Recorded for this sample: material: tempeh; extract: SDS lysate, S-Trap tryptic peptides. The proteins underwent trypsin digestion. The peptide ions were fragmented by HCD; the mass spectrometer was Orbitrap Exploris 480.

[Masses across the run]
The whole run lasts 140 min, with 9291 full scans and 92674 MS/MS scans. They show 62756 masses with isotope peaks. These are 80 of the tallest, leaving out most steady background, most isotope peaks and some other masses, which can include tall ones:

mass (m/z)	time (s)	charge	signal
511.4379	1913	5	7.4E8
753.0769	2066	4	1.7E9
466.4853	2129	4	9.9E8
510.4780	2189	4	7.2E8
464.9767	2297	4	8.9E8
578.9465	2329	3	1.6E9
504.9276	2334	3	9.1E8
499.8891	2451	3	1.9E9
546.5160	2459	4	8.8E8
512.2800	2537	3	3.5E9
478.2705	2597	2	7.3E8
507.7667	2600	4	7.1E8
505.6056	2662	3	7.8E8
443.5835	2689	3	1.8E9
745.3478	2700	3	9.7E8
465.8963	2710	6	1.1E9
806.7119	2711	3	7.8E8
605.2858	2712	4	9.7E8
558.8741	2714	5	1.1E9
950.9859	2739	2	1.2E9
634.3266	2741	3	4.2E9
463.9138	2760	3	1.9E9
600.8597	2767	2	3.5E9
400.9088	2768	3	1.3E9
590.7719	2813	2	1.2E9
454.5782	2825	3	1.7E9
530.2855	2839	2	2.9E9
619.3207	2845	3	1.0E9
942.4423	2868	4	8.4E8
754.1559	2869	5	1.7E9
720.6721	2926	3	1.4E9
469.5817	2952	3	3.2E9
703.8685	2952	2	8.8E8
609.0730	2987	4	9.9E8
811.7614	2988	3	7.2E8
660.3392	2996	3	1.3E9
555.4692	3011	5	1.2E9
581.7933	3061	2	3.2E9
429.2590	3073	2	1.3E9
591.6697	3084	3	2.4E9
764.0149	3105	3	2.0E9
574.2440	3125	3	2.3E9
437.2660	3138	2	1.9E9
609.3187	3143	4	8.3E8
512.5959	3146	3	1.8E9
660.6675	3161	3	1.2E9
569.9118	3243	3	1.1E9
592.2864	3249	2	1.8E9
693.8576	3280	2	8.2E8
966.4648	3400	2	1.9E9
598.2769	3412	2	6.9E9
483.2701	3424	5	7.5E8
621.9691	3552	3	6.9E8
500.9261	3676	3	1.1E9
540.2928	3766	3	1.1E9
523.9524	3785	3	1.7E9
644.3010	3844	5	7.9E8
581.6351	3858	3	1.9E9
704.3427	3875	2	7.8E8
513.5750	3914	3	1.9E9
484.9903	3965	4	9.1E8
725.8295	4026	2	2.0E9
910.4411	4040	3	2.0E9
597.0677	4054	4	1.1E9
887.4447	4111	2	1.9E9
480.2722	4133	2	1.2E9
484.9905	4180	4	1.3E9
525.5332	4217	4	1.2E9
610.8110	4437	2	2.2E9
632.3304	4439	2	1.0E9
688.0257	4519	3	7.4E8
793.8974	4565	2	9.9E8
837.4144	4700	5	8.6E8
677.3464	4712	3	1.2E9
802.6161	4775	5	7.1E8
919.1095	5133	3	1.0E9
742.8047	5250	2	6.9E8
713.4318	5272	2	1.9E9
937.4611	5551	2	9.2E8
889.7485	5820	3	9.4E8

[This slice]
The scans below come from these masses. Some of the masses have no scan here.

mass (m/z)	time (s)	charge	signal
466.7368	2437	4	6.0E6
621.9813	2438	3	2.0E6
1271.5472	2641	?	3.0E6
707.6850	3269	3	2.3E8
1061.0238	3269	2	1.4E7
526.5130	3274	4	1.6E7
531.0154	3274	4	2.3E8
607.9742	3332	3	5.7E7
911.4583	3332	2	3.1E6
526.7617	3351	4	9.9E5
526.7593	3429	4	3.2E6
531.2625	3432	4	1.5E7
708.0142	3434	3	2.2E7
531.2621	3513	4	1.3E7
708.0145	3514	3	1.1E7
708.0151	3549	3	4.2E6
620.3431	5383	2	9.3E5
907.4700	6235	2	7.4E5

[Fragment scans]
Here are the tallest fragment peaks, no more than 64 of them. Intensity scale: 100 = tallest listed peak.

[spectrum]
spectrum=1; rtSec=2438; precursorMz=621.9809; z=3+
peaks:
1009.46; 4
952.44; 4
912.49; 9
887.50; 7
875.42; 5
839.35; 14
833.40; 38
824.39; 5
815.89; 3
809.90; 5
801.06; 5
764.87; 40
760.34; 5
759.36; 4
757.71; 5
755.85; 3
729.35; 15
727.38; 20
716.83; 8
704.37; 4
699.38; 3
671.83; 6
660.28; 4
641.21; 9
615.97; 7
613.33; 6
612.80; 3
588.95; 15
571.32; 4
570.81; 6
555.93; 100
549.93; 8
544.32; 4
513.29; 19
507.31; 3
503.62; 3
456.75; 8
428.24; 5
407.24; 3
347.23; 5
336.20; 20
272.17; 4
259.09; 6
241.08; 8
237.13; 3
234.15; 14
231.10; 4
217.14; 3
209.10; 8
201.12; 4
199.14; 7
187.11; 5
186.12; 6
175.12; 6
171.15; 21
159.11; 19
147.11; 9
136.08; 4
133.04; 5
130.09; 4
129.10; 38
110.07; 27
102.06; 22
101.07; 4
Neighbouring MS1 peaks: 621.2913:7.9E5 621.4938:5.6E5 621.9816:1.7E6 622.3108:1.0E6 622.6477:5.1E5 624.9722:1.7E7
Best match: VVHADSDDLGKGGHELSK [confident, 99%]
Peaks accounted for:
102.06 → E immonium
110.07 → H immonium
129.10 → y1-18
130.09 → y1-17
147.11 → y1
171.15 → a2
186.12 → int GK
199.14 → b2
201.12 → int LS
209.10 → int HA
234.15 → y2
237.13 → int VH
336.20 → b3
347.23 → y3
407.24 → b4
428.24 → y8^2
456.75 → y9^2
513.29 → y10^2
555.93 → y16^3
570.81 → y11^2
588.95 → y17^3
613.33 → y5
615.97 → precursor-18^3
671.83 → y13^2
727.38 → y7
729.35 → y14^2
759.36 → b15^2
764.87 → y15^2
815.89 → b16^2
824.39 → y16-18^2
833.40 → y16^2
839.35 → b8
912.49 → y9
952.44 → b9
1009.46 → b10

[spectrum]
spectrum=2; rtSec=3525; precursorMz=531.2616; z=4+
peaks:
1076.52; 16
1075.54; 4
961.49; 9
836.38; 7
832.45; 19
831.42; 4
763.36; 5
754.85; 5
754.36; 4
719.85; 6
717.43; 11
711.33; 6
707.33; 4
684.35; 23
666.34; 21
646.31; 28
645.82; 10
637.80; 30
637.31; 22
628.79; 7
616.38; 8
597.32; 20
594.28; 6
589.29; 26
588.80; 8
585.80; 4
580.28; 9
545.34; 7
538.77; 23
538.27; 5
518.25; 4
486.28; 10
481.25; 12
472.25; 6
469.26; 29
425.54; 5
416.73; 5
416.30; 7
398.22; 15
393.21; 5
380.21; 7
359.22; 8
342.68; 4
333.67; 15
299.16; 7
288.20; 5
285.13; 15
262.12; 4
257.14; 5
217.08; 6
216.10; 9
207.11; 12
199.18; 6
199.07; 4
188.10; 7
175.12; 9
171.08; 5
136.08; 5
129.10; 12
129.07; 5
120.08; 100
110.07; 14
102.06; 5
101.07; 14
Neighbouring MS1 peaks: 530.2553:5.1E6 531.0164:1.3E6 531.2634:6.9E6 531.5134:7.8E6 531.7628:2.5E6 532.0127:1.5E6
Best match: HFLAQSFNTN(deam)EDTAEKLR [likely, 65%]; else HFLAQSFN(deam)TNEDTAEKLR [unlikely, 35%]
The doubt is over which residue is modified.
Peaks accounted for (first sequence):
101.07 → Q immonium
102.06 → E immonium
110.07 → H immonium
120.08 → F immonium
175.12 → y1
188.10 → int QS-28
216.10 → int QS
257.14 → a2
262.12 → int FN
285.13 → b2
288.20 → y2
299.16 → b5^2
333.67 → b6-18^2
342.68 → b6^2
359.22 → y6^2
380.21 → b3-18
398.22 → b3
416.30 → y3
416.73 → y7^2
469.26 → b4
472.25 → y8-18^2
481.25 → y8^2
538.77 → y9^2
545.34 → y4
580.28 → b5-17
589.29 → y10^2
597.32 → b5
616.38 → y5
637.31 → y11-18^2
637.80 → y11-17^2
646.31 → y11^2
666.34 → b6-18
684.35 → b6
711.33 → y12-17^2
717.43 → y6
719.85 → y12^2
754.36 → y13-18^2
754.85 → y13-17^2
763.36 → y13^2
831.42 → b7
832.45 → y7
961.49 → y8
1076.52 → y9

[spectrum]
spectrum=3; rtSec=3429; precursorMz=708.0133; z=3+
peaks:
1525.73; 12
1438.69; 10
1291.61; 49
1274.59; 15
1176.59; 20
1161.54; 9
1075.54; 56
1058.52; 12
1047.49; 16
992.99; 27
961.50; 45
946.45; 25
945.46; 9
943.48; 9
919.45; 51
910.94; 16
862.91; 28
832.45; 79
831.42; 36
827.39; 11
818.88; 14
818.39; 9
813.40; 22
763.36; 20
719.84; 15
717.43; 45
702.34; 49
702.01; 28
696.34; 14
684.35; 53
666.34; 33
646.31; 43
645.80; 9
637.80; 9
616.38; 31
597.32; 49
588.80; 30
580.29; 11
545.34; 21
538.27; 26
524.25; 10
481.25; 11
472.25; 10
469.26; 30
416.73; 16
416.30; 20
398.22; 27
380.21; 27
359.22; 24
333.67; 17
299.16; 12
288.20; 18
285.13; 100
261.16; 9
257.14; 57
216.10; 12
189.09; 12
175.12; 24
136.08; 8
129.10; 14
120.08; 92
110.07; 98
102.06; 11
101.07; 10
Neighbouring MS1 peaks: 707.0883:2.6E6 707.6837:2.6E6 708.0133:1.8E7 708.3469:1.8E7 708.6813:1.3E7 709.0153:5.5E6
Best match: HFLAQSFN(deam)TNEDTAEKLR [confident, 99%]
Peaks accounted for:
101.07 → Q immonium
102.06 → E immonium
110.07 → H immonium
120.08 → F immonium
175.12 → y1
216.10 → int QS
257.14 → a2
261.16 → int FL
285.13 → b2
288.20 → y2
299.16 → b5^2
333.67 → b6-18^2
359.22 → y6^2
380.21 → b3-18
398.22 → b3
416.30 → y3
416.73 → y7^2
469.26 → b4
472.25 → y8-18^2
481.25 → y8^2
524.25 → b9^2
538.27 → y9^2
545.34 → y4
580.29 → b5-17
588.80 → y10^2
597.32 → b5
616.38 → y5
637.80 → y11-17^2
645.80 → b11^2
646.31 → y11^2
666.34 → b6-18
684.35 → b6
702.01 → precursor-18^3
702.34 → precursor-17^3
717.43 → y6
719.84 → y12^2
763.36 → y13^2
813.40 → b7-18
818.39 → y14-18^2
818.88 → y14-17^2
827.39 → y14^2
831.42 → b7
832.45 → y7
862.91 → y15^2
910.94 → y16-17^2
919.45 → y16^2
943.48 → y8-18
946.45 → b8
961.50 → y8
992.99 → y17^2
1047.49 → b9
1058.52 → y9-17
1075.54 → y9
1161.54 → b10
1176.59 → y10
1274.59 → y11-17
1291.61 → y11
1438.69 → y12

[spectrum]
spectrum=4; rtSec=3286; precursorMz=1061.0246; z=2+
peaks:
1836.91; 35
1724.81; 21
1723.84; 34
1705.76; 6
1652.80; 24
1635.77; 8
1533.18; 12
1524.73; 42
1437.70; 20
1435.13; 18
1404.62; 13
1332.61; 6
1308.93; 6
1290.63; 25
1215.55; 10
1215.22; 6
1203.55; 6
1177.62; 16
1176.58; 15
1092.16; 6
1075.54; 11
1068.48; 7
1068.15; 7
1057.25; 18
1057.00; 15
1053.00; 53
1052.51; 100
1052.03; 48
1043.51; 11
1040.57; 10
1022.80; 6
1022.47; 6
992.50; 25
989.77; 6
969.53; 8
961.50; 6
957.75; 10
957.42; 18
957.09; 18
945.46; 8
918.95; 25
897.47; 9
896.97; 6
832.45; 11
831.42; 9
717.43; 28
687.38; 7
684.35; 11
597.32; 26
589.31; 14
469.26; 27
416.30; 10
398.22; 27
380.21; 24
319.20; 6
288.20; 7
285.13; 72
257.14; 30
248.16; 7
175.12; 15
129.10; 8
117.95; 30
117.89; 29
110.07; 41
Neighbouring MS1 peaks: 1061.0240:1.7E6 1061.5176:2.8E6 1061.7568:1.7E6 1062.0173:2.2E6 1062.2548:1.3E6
Against scan 3, this peptide measures about 0.98 Da lighter. Recurring here: that scan's y1, y2, y3, y6, y7, y8, y9 and y10. Moved by the same mass, divided by the ion's charge: scan 3's b8 to 945.46, y11 to 1290.63, y12 to 1437.70, y16^2 to 918.95, y17^2 to 992.50.
Best match: HFLAQSFNTNEDTAEKLR [confident, 99%]
Peaks accounted for:
110.07 → H immonium
175.12 → y1
257.14 → a2
285.13 → b2
288.20 → y2
380.21 → b3-18
398.22 → b3
416.30 → y3
469.26 → b4
597.32 → b5
684.35 → b6
717.43 → y6
831.42 → b7
832.45 → y7
918.95 → y16^2
945.46 → b8
961.50 → y8
992.50 → y17^2
1052.51 → precursor-17^2
1075.54 → y9
1176.58 → y10
1290.63 → y11
1404.62 → b12
1437.70 → y12
1524.73 → y13
1635.77 → y14-17
1652.80 → y14
1705.76 → b15
1723.84 → y15
1836.91 → y16

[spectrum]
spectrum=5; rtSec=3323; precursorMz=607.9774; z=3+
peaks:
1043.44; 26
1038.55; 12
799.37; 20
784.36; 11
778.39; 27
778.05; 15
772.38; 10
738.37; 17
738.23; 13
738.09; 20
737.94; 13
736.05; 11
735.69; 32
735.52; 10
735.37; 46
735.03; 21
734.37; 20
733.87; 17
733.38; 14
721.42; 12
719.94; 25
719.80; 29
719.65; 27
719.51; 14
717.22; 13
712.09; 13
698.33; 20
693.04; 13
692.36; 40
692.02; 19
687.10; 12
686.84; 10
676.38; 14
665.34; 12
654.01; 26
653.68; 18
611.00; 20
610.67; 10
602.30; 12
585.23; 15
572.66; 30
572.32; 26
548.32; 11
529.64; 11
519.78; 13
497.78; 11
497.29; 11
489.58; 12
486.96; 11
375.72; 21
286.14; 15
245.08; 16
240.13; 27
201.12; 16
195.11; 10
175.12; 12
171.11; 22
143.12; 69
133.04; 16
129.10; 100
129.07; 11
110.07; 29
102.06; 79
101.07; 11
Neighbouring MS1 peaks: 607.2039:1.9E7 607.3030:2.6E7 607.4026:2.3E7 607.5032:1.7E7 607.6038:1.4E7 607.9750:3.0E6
Best match: (ac)-AELHYQPQHQYPLR [probable, 90%]
Peaks accounted for:
101.07 → Q immonium
102.06 → E immonium
110.07 → H immonium
175.12 → y1
489.58 → y11^3
519.78 → y8^2
548.32 → y4
602.30 → precursor-17^3
665.34 → y10^2
676.38 → y5
733.87 → y11^2
734.37 → y11^2+i
784.36 → b6
1038.55 → y8

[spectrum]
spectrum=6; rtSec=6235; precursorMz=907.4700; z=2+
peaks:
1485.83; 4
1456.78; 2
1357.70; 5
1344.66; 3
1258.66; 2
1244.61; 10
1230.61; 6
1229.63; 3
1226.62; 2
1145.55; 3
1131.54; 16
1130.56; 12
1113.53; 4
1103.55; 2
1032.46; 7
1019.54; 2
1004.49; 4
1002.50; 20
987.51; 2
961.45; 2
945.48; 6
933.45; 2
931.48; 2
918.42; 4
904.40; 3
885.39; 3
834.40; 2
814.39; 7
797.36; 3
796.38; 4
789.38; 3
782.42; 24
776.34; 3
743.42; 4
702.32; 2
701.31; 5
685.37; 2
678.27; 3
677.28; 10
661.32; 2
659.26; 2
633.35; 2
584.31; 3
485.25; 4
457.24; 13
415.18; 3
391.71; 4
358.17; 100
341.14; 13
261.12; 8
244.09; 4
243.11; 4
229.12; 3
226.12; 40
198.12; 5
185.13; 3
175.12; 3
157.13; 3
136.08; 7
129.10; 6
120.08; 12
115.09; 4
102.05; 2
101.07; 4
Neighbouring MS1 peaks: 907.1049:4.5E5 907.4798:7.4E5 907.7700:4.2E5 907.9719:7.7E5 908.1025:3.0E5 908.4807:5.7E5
Best match: VFDGELQEGGVLIVPQN [confident, 99%]
Peaks accounted for:
101.07 → Q immonium
102.05 → E immonium
120.08 → F immonium
198.12 → int PQ-28
226.12 → int PQ
243.11 → y2-18
244.09 → y2-17
261.12 → y2
341.14 → y3-17
358.17 → y3
415.18 → int DGEL
457.24 → y4
661.32 → b6
789.38 → b7
918.42 → b8
1032.46 → b10
1113.53 → b11-18
1244.61 → b12
1357.70 → b13
1456.78 → b14

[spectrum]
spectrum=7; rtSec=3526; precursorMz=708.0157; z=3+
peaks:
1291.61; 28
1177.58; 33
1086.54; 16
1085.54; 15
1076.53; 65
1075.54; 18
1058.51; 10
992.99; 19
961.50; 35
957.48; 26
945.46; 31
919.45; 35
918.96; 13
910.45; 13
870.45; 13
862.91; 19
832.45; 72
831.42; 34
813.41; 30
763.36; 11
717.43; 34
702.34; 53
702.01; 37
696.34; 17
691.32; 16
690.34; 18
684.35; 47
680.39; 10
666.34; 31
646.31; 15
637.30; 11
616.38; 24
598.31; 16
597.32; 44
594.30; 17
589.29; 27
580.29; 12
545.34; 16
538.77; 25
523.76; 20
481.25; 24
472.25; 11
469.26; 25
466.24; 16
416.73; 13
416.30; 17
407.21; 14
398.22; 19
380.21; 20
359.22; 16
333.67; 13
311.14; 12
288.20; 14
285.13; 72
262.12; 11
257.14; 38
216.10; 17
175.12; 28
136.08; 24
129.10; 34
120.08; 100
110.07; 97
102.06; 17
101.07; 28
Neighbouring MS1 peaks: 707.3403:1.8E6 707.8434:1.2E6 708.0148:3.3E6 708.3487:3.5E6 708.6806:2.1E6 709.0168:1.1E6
Same precursor as scan 3, but 2 min later. A modification may sit on another residue here, which would move the fragments between the two sites. The peaks in common include that scan's y8, y8^2, y11, y11^2, y13^2, y15^2, y16^2 and y17^2.
Best match: HFLAQSFNTN(deam)EDTAEKLR [confident, 99%]
Peaks accounted for:
101.07 → Q immonium
102.06 → E immonium
110.07 → H immonium
120.08 → F immonium
175.12 → y1
216.10 → int QS
257.14 → a2
262.12 → int FN
285.13 → b2
288.20 → y2
333.67 → b6-18^2
359.22 → y6^2
380.21 → b3-18
398.22 → b3
407.21 → b7-18^2
416.30 → y3
416.73 → y7^2
469.26 → b4
472.25 → y8-18^2
481.25 → y8^2
523.76 → b9^2
538.77 → y9^2
545.34 → y4
580.29 → b5-17
589.29 → y10^2
597.32 → b5
616.38 → y5
637.30 → y11-18^2
646.31 → y11^2
666.34 → b6-18
684.35 → b6
702.01 → precursor-18^3
702.34 → precursor-17^3
717.43 → y6
763.36 → y13^2
813.41 → b7-18
831.42 → b7
832.45 → y7
862.91 → y15^2
910.45 → y16-18^2
919.45 → y16^2
945.46 → b8
961.50 → y8
992.99 → y17^2
1058.51 → y9-18
1076.53 → y9
1177.58 → y10
1291.61 → y11

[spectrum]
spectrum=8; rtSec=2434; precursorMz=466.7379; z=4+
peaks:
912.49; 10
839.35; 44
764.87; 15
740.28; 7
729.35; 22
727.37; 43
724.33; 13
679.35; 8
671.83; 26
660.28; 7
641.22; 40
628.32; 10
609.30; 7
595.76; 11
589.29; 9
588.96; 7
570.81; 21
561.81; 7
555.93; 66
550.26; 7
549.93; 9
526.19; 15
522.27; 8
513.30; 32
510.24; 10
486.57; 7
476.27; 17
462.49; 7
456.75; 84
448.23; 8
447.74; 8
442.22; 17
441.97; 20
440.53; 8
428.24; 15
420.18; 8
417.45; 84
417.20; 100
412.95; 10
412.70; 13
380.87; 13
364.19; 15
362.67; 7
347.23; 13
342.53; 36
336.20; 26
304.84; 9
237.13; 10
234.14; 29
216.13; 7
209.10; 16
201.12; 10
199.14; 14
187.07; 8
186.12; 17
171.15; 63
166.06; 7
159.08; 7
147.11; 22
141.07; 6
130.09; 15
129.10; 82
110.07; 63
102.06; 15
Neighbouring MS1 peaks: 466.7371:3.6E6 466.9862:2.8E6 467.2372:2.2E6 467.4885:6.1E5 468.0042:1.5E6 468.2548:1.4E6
Same neutral mass as scan 1, at another charge and at about the same time. Recurring here: scan 1's y9^2, y10^2, y11^2, y13^2, y14^2, y15^2, y16^3 and y17^3.
Best match: VVHADSDDLGKGGHELSK [confident, 99%]
Peaks accounted for:
102.06 → E immonium
110.07 → H immonium
129.10 → y1-18
130.09 → y1-17
147.11 → y1
159.08 → int AD-28
171.15 → a2
186.12 → int GK
187.07 → int AD
199.14 → b2
201.12 → int LS
209.10 → int HA
216.13 → y2-18
234.14 → y2
237.13 → int VH
304.84 → y9^3
336.20 → b3
342.53 → y10^3
347.23 → y3
362.67 → b7^2
364.19 → y7^2
380.87 → y11^3
417.20 → y16^4
417.45 → y16^4+i
420.18 → b8^2
428.24 → y8^2
441.97 → y17^4
442.22 → y17^4+i
447.74 → y9-18^2
448.23 → y13^3
456.75 → y9^2
476.27 → y4
486.57 → y14^3
510.24 → y15^3
513.30 → y10^2
522.27 → b5
555.93 → y16^3
561.81 → y11-18^2
570.81 → y11^2
588.96 → y17^3
589.29 → y17^3+i
609.30 → b6
628.32 → y12^2
671.83 → y13^2
724.33 → b7
727.37 → y7
729.35 → y14^2
764.87 → y15^2
839.35 → b8
912.49 → y9

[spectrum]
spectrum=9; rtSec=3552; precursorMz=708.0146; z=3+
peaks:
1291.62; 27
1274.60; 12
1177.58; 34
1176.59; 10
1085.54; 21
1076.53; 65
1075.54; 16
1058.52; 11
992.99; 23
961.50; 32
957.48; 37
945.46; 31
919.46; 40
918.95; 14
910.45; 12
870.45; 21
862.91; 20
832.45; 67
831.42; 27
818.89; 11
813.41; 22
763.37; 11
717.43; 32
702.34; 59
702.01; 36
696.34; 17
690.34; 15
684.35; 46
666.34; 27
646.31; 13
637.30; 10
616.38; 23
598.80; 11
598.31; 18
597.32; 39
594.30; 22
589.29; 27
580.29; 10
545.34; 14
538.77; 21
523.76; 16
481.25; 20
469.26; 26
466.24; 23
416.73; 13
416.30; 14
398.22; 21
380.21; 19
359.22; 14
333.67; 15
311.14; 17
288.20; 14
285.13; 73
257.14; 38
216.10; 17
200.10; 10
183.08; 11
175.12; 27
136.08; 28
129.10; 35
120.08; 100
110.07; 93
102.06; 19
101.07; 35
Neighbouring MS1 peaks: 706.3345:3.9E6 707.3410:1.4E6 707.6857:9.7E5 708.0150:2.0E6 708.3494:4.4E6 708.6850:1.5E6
The same precursor as scan 7 and at about the same time. The peaks in common include that scan's y10, y10^2, y11, y11^2, y13^2, y15^2, y16^2 and y17^2.
Best match: HFLAQSFNTN(deam)EDTAEKLR [confident, 99%]
Peaks accounted for:
101.07 → Q immonium
102.06 → E immonium
110.07 → H immonium
120.08 → F immonium
175.12 → y1
200.10 → int AQ
216.10 → int QS
257.14 → a2
285.13 → b2
288.20 → y2
333.67 → b6-18^2
359.22 → y6^2
380.21 → b3-18
398.22 → b3
416.30 → y3
416.73 → y7^2
469.26 → b4
481.25 → y8^2
523.76 → b9^2
538.77 → y9^2
545.34 → y4
580.29 → b5-17
589.29 → y10^2
597.32 → b5
616.38 → y5
637.30 → y11-18^2
646.31 → y11^2
666.34 → b6-18
684.35 → b6
702.01 → precursor-18^3
702.34 → precursor-17^3
717.43 → y6
763.37 → y13^2
813.41 → b7-18
818.89 → y14-17^2
831.42 → b7
832.45 → y7
862.91 → y15^2
910.45 → y16-18^2
919.46 → y16^2
945.46 → b8
961.50 → y8
992.99 → y17^2
1058.52 → y9-18
1076.53 → y9
1177.58 → y10
1274.60 → y11-17
1291.62 → y11

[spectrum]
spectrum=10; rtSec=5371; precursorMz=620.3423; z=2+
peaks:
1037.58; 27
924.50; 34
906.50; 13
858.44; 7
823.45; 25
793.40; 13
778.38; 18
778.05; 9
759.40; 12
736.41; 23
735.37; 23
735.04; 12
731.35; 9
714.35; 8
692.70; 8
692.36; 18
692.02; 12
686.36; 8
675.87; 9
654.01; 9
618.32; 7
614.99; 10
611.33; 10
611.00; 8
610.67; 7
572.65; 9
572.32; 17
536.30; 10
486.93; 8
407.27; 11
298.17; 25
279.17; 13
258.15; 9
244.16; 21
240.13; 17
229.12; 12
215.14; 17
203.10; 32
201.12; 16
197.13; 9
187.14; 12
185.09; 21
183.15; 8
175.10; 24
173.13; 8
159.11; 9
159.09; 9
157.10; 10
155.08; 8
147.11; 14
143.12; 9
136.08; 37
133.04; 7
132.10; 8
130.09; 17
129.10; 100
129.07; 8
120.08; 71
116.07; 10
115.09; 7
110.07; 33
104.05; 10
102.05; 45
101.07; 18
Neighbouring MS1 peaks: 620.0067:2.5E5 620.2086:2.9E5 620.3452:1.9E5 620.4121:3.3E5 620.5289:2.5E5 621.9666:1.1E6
Best match: TTLTSSIEKFL [confident, 99%]
Peaks accounted for:
102.05 → E immonium
120.08 → F immonium
132.10 → y1
175.10 → a2
185.09 → b2-18
203.10 → b2
279.17 → y2
298.17 → b3-18
407.27 → y3
536.30 → y4
686.36 → b7-18
736.41 → y6
823.45 → y7
906.50 → y8-18
924.50 → y8
1037.58 → y9

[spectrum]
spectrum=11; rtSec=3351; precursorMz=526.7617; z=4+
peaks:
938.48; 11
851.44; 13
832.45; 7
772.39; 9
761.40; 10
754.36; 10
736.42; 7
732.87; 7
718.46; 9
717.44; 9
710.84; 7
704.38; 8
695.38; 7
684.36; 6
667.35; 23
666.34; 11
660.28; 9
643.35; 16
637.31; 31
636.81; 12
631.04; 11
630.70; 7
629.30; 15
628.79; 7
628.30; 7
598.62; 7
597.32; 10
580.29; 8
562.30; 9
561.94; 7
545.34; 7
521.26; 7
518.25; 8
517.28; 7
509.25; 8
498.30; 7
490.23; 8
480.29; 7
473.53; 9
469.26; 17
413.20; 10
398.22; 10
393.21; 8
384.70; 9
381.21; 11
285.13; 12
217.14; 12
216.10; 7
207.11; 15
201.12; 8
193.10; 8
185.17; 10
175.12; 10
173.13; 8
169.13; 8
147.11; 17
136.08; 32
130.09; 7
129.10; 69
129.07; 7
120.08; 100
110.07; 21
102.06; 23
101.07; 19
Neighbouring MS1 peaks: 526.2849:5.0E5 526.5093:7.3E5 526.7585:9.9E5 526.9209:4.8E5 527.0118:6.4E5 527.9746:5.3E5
Compared with scan 4, this peptide measures about 17.02 Da lighter. Recurring here: scan 4's b2, b3, b4, b5, b6, y1, y6 and y7.
Best match: HFLAQSFNTN(-nh3)EDTAEKLR [possible, 50%]; else HFLAQSFN(-nh3)TNEDTAEKLR [unlikely, 20%]; else something else [unlikely, 30%]
The doubt is over which residue is modified.
Peaks accounted for (first sequence):
101.07 → Q immonium
102.06 → E immonium
110.07 → H immonium
120.08 → F immonium
175.12 → y1
285.13 → b2
398.22 → b3
469.26 → b4
545.34 → y4
580.29 → y10^2
597.32 → b5
628.30 → y11-18^2
628.79 → y11-17^2
637.31 → y11^2
666.34 → b6-18
684.36 → b6
710.84 → y12^2
717.44 → y6
754.36 → y13^2
832.45 → y7

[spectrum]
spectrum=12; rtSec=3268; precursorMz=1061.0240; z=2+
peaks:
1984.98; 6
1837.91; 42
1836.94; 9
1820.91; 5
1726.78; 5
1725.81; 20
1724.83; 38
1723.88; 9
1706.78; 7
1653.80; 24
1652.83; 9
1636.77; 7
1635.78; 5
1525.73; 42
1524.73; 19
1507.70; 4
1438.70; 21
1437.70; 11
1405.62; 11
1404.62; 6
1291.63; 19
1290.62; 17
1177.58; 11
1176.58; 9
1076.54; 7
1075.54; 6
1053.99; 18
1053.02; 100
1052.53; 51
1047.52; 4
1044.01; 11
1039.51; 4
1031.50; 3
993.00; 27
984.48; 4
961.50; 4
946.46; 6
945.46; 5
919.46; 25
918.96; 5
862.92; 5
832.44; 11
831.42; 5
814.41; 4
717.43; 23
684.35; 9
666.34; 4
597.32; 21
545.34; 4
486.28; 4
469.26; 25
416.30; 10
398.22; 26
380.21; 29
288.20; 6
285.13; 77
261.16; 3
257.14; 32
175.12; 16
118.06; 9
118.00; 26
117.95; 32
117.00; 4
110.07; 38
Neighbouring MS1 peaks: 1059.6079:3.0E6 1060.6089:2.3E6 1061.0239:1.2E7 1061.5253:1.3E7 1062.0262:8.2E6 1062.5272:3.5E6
The same precursor as scan 4 and at about the same time. The peaks in common include scan 4's y6, y8, y9, y10, y11, y12, y13 and y16^2.
Best match: HFLAQSFNTNEDTAEKLR [confident, 99%]
Peaks accounted for:
110.07 → H immonium
175.12 → y1
257.14 → a2
261.16 → int FL
285.13 → b2
288.20 → y2
380.21 → b3-18
398.22 → b3
416.30 → y3
469.26 → b4
545.34 → y4
597.32 → b5
666.34 → b6-18
684.35 → b6
717.43 → y6
831.42 → b7
918.96 → y16^2
945.46 → b8
961.50 → y8
1075.54 → y9
1076.54 → y9+i
1176.58 → y10
1177.58 → y10+i
1290.62 → y11
1291.63 → y11+i
1404.62 → b12
1437.70 → y12
1507.70 → y13-17
1524.73 → y13

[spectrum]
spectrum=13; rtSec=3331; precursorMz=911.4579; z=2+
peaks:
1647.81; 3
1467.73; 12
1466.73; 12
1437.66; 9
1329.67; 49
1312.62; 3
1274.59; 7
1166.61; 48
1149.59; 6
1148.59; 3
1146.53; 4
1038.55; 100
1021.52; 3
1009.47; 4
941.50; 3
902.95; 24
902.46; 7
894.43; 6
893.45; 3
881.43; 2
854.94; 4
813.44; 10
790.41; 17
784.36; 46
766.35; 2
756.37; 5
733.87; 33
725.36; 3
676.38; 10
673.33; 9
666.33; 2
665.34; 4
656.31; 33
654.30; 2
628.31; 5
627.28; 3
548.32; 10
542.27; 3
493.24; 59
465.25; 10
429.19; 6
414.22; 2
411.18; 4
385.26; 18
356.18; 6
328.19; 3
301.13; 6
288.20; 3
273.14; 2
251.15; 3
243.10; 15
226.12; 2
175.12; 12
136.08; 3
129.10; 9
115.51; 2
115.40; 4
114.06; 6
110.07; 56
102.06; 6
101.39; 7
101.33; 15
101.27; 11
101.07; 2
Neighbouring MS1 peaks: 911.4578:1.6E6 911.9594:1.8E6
The same neutral mass as scan 5, at another charge and at about the same time. Shared peaks include scan 5's b6, y1, y4, y5, y8, y10^2 and y11^2.
Best match: (ac)-AELHYQPQHQYPLR [confident, 99%]
Peaks accounted for:
101.07 → Q immonium
102.06 → E immonium
110.07 → H immonium
114.06 → b1
136.08 → Y immonium
175.12 → y1
226.12 → int QP
243.10 → b2
251.15 → int LH
273.14 → int HY-28
288.20 → y2
301.13 → int HY
328.19 → a3
356.18 → b3
385.26 → y3
414.22 → int LHY
429.19 → int HYQ
465.25 → a4
493.24 → b4
542.27 → int LHYQ
548.32 → y4
628.31 → a5
654.30 → int PQHQY
656.31 → b5
665.34 → y10^2
676.38 → y5
725.36 → y11-17^2
733.87 → y11^2
756.37 → a6
766.35 → b6-18
784.36 → b6
790.41 → y12^2
813.44 → y6
854.94 → y13^2
902.95 → precursor-17^2
941.50 → y7
1009.47 → b8
1021.52 → y8-17
1038.55 → y8
1146.53 → b9
1149.59 → y9-17
1166.61 → y9
1274.59 → b10
1329.67 → y10
1437.66 → b11
1466.73 → y11
1467.73 → y11+i

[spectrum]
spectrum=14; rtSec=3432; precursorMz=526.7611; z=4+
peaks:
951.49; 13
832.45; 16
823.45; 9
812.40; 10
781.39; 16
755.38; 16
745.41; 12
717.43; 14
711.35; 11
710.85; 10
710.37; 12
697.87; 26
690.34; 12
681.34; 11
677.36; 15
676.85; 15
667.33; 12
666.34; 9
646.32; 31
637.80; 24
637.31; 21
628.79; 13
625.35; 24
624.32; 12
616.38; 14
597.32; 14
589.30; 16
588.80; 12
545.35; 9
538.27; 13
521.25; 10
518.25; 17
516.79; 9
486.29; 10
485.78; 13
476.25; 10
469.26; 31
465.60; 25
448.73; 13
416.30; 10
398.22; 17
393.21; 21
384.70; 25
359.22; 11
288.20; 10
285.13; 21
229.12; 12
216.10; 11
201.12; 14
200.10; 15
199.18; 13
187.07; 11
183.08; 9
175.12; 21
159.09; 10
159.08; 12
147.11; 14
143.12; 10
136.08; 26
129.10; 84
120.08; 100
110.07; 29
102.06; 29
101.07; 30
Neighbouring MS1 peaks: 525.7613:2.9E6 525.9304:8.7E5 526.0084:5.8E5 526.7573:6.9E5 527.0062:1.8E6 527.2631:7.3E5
Relative to scan 12, the neutral mass is about 17.02 Da lighter. Shared peaks include that scan's b3, b4, b5, y1, y2, y3, y4 and y6.
Best match: HFLAQSFN(-nh3)TNEDTAEKLR [likely, 70%]; else something else [unlikely, 30%]
Peaks accounted for:
101.07 → Q immonium
102.06 → E immonium
110.07 → H immonium
120.08 → F immonium
175.12 → y1
285.13 → b2
288.20 → y2
359.22 → y6^2
398.22 → b3
416.30 → y3
469.26 → b4
538.27 → y9^2
545.35 → y4
588.80 → y10^2
589.30 → y10^2+i
597.32 → b5
616.38 → y5
628.79 → y11-17^2
637.31 → y11^2
666.34 → b6-18
667.33 → b6-17
710.85 → y12^2
711.35 → y12^2+i
717.43 → y6
832.45 → y7

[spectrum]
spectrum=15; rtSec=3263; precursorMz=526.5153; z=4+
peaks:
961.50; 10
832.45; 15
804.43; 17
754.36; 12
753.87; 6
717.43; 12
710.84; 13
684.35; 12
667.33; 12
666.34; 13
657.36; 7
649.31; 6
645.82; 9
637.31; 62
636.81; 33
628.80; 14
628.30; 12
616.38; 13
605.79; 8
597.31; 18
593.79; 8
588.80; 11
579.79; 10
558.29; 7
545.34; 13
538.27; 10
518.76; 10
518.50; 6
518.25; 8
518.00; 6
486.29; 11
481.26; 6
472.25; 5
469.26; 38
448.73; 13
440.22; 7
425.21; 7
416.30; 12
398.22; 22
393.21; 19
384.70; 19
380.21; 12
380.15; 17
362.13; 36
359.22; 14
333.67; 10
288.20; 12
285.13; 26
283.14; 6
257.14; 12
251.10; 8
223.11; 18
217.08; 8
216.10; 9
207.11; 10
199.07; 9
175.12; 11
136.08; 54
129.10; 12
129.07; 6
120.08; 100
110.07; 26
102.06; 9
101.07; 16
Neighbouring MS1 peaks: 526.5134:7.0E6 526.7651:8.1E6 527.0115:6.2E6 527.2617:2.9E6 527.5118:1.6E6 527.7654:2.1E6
Best match: no reliable match

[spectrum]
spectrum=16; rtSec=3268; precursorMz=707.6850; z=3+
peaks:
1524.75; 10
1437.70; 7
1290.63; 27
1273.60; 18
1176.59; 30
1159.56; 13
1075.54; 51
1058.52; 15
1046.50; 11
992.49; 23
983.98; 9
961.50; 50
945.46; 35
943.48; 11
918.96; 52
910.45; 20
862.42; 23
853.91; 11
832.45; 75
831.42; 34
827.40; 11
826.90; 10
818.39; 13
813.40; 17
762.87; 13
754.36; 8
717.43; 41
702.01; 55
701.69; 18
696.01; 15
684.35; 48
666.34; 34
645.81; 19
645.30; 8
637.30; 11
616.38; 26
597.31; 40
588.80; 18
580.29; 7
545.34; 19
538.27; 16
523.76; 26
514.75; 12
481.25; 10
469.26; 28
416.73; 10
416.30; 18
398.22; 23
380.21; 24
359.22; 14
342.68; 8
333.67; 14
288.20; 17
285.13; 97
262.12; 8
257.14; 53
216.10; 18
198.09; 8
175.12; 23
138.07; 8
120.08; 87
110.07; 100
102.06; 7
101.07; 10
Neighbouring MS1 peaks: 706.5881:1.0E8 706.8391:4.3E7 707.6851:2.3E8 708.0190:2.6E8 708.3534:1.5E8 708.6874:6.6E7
The same neutral mass as scan 12, in a different charge state and at about the same time. Recurring here: scan 12's y4, y6, y8, y9, y10, y11, y12 and y16^2.
Best match: HFLAQSFNTNEDTAEKLR [confident, 99%]
Peaks accounted for:
101.07 → Q immonium
102.06 → E immonium
110.07 → H immonium
120.08 → F immonium
175.12 → y1
198.09 → int QS-18
216.10 → int QS
257.14 → a2
262.12 → int FN
285.13 → b2
288.20 → y2
333.67 → b6-18^2
342.68 → b6^2
359.22 → y6^2
380.21 → b3-18
398.22 → b3
416.30 → y3
416.73 → y7^2
469.26 → b4
481.25 → y8^2
514.75 → b9-18^2
523.76 → b9^2
538.27 → y9^2
545.34 → y4
580.29 → b5-17
588.80 → y10^2
597.31 → b5
616.38 → y5
637.30 → y11-17^2
645.30 → b11^2
666.34 → b6-18
684.35 → b6
701.69 → precursor-18^3
702.01 → precursor-17^3
717.43 → y6
754.36 → y13-17^2
762.87 → y13^2
813.40 → b7-18
818.39 → y14-17^2
826.90 → y14^2
827.40 → y14^2+i
831.42 → b7
832.45 → y7
853.91 → y15-17^2
862.42 → y15^2
910.45 → y16-17^2
918.96 → y16^2
943.48 → y8-18
945.46 → b8
961.50 → y8
983.98 → y17-17^2
992.49 → y17^2
1046.50 → b9
1058.52 → y9-17
1075.54 → y9
1159.56 → y10-17
1176.59 → y10
1273.60 → y11-17
1290.63 → y11
1437.70 → y12

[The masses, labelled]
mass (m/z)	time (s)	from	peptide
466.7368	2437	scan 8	VVHADSDDLGKGGHELSK
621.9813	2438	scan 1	VVHADSDDLGKGGHELSK
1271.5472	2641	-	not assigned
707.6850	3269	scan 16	HFLAQSFNTNEDTAEKLR
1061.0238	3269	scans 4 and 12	HFLAQSFNTNEDTAEKLR
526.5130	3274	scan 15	not assigned
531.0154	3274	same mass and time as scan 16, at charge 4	HFLAQSFNTNEDTAEKLR
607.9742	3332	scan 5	(ac)-AELHYQPQHQYPLR
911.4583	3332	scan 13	(ac)-AELHYQPQHQYPLR
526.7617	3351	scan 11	HFLAQSFNTN(-nh3)EDTAEKLR (uncertain)
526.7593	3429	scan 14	HFLAQSFN(-nh3)TNEDTAEKLR (uncertain)
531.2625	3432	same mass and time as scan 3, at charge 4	HFLAQSFN(deam)TNEDTAEKLR
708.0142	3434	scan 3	HFLAQSFN(deam)TNEDTAEKLR
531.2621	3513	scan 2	HFLAQSFNTN(deam)EDTAEKLR (site uncertain)
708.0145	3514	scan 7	HFLAQSFNTN(deam)EDTAEKLR
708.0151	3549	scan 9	HFLAQSFNTN(deam)EDTAEKLR
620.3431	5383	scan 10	TTLTSSIEKFL
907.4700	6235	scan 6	VFDGELQEGGVLIVPQN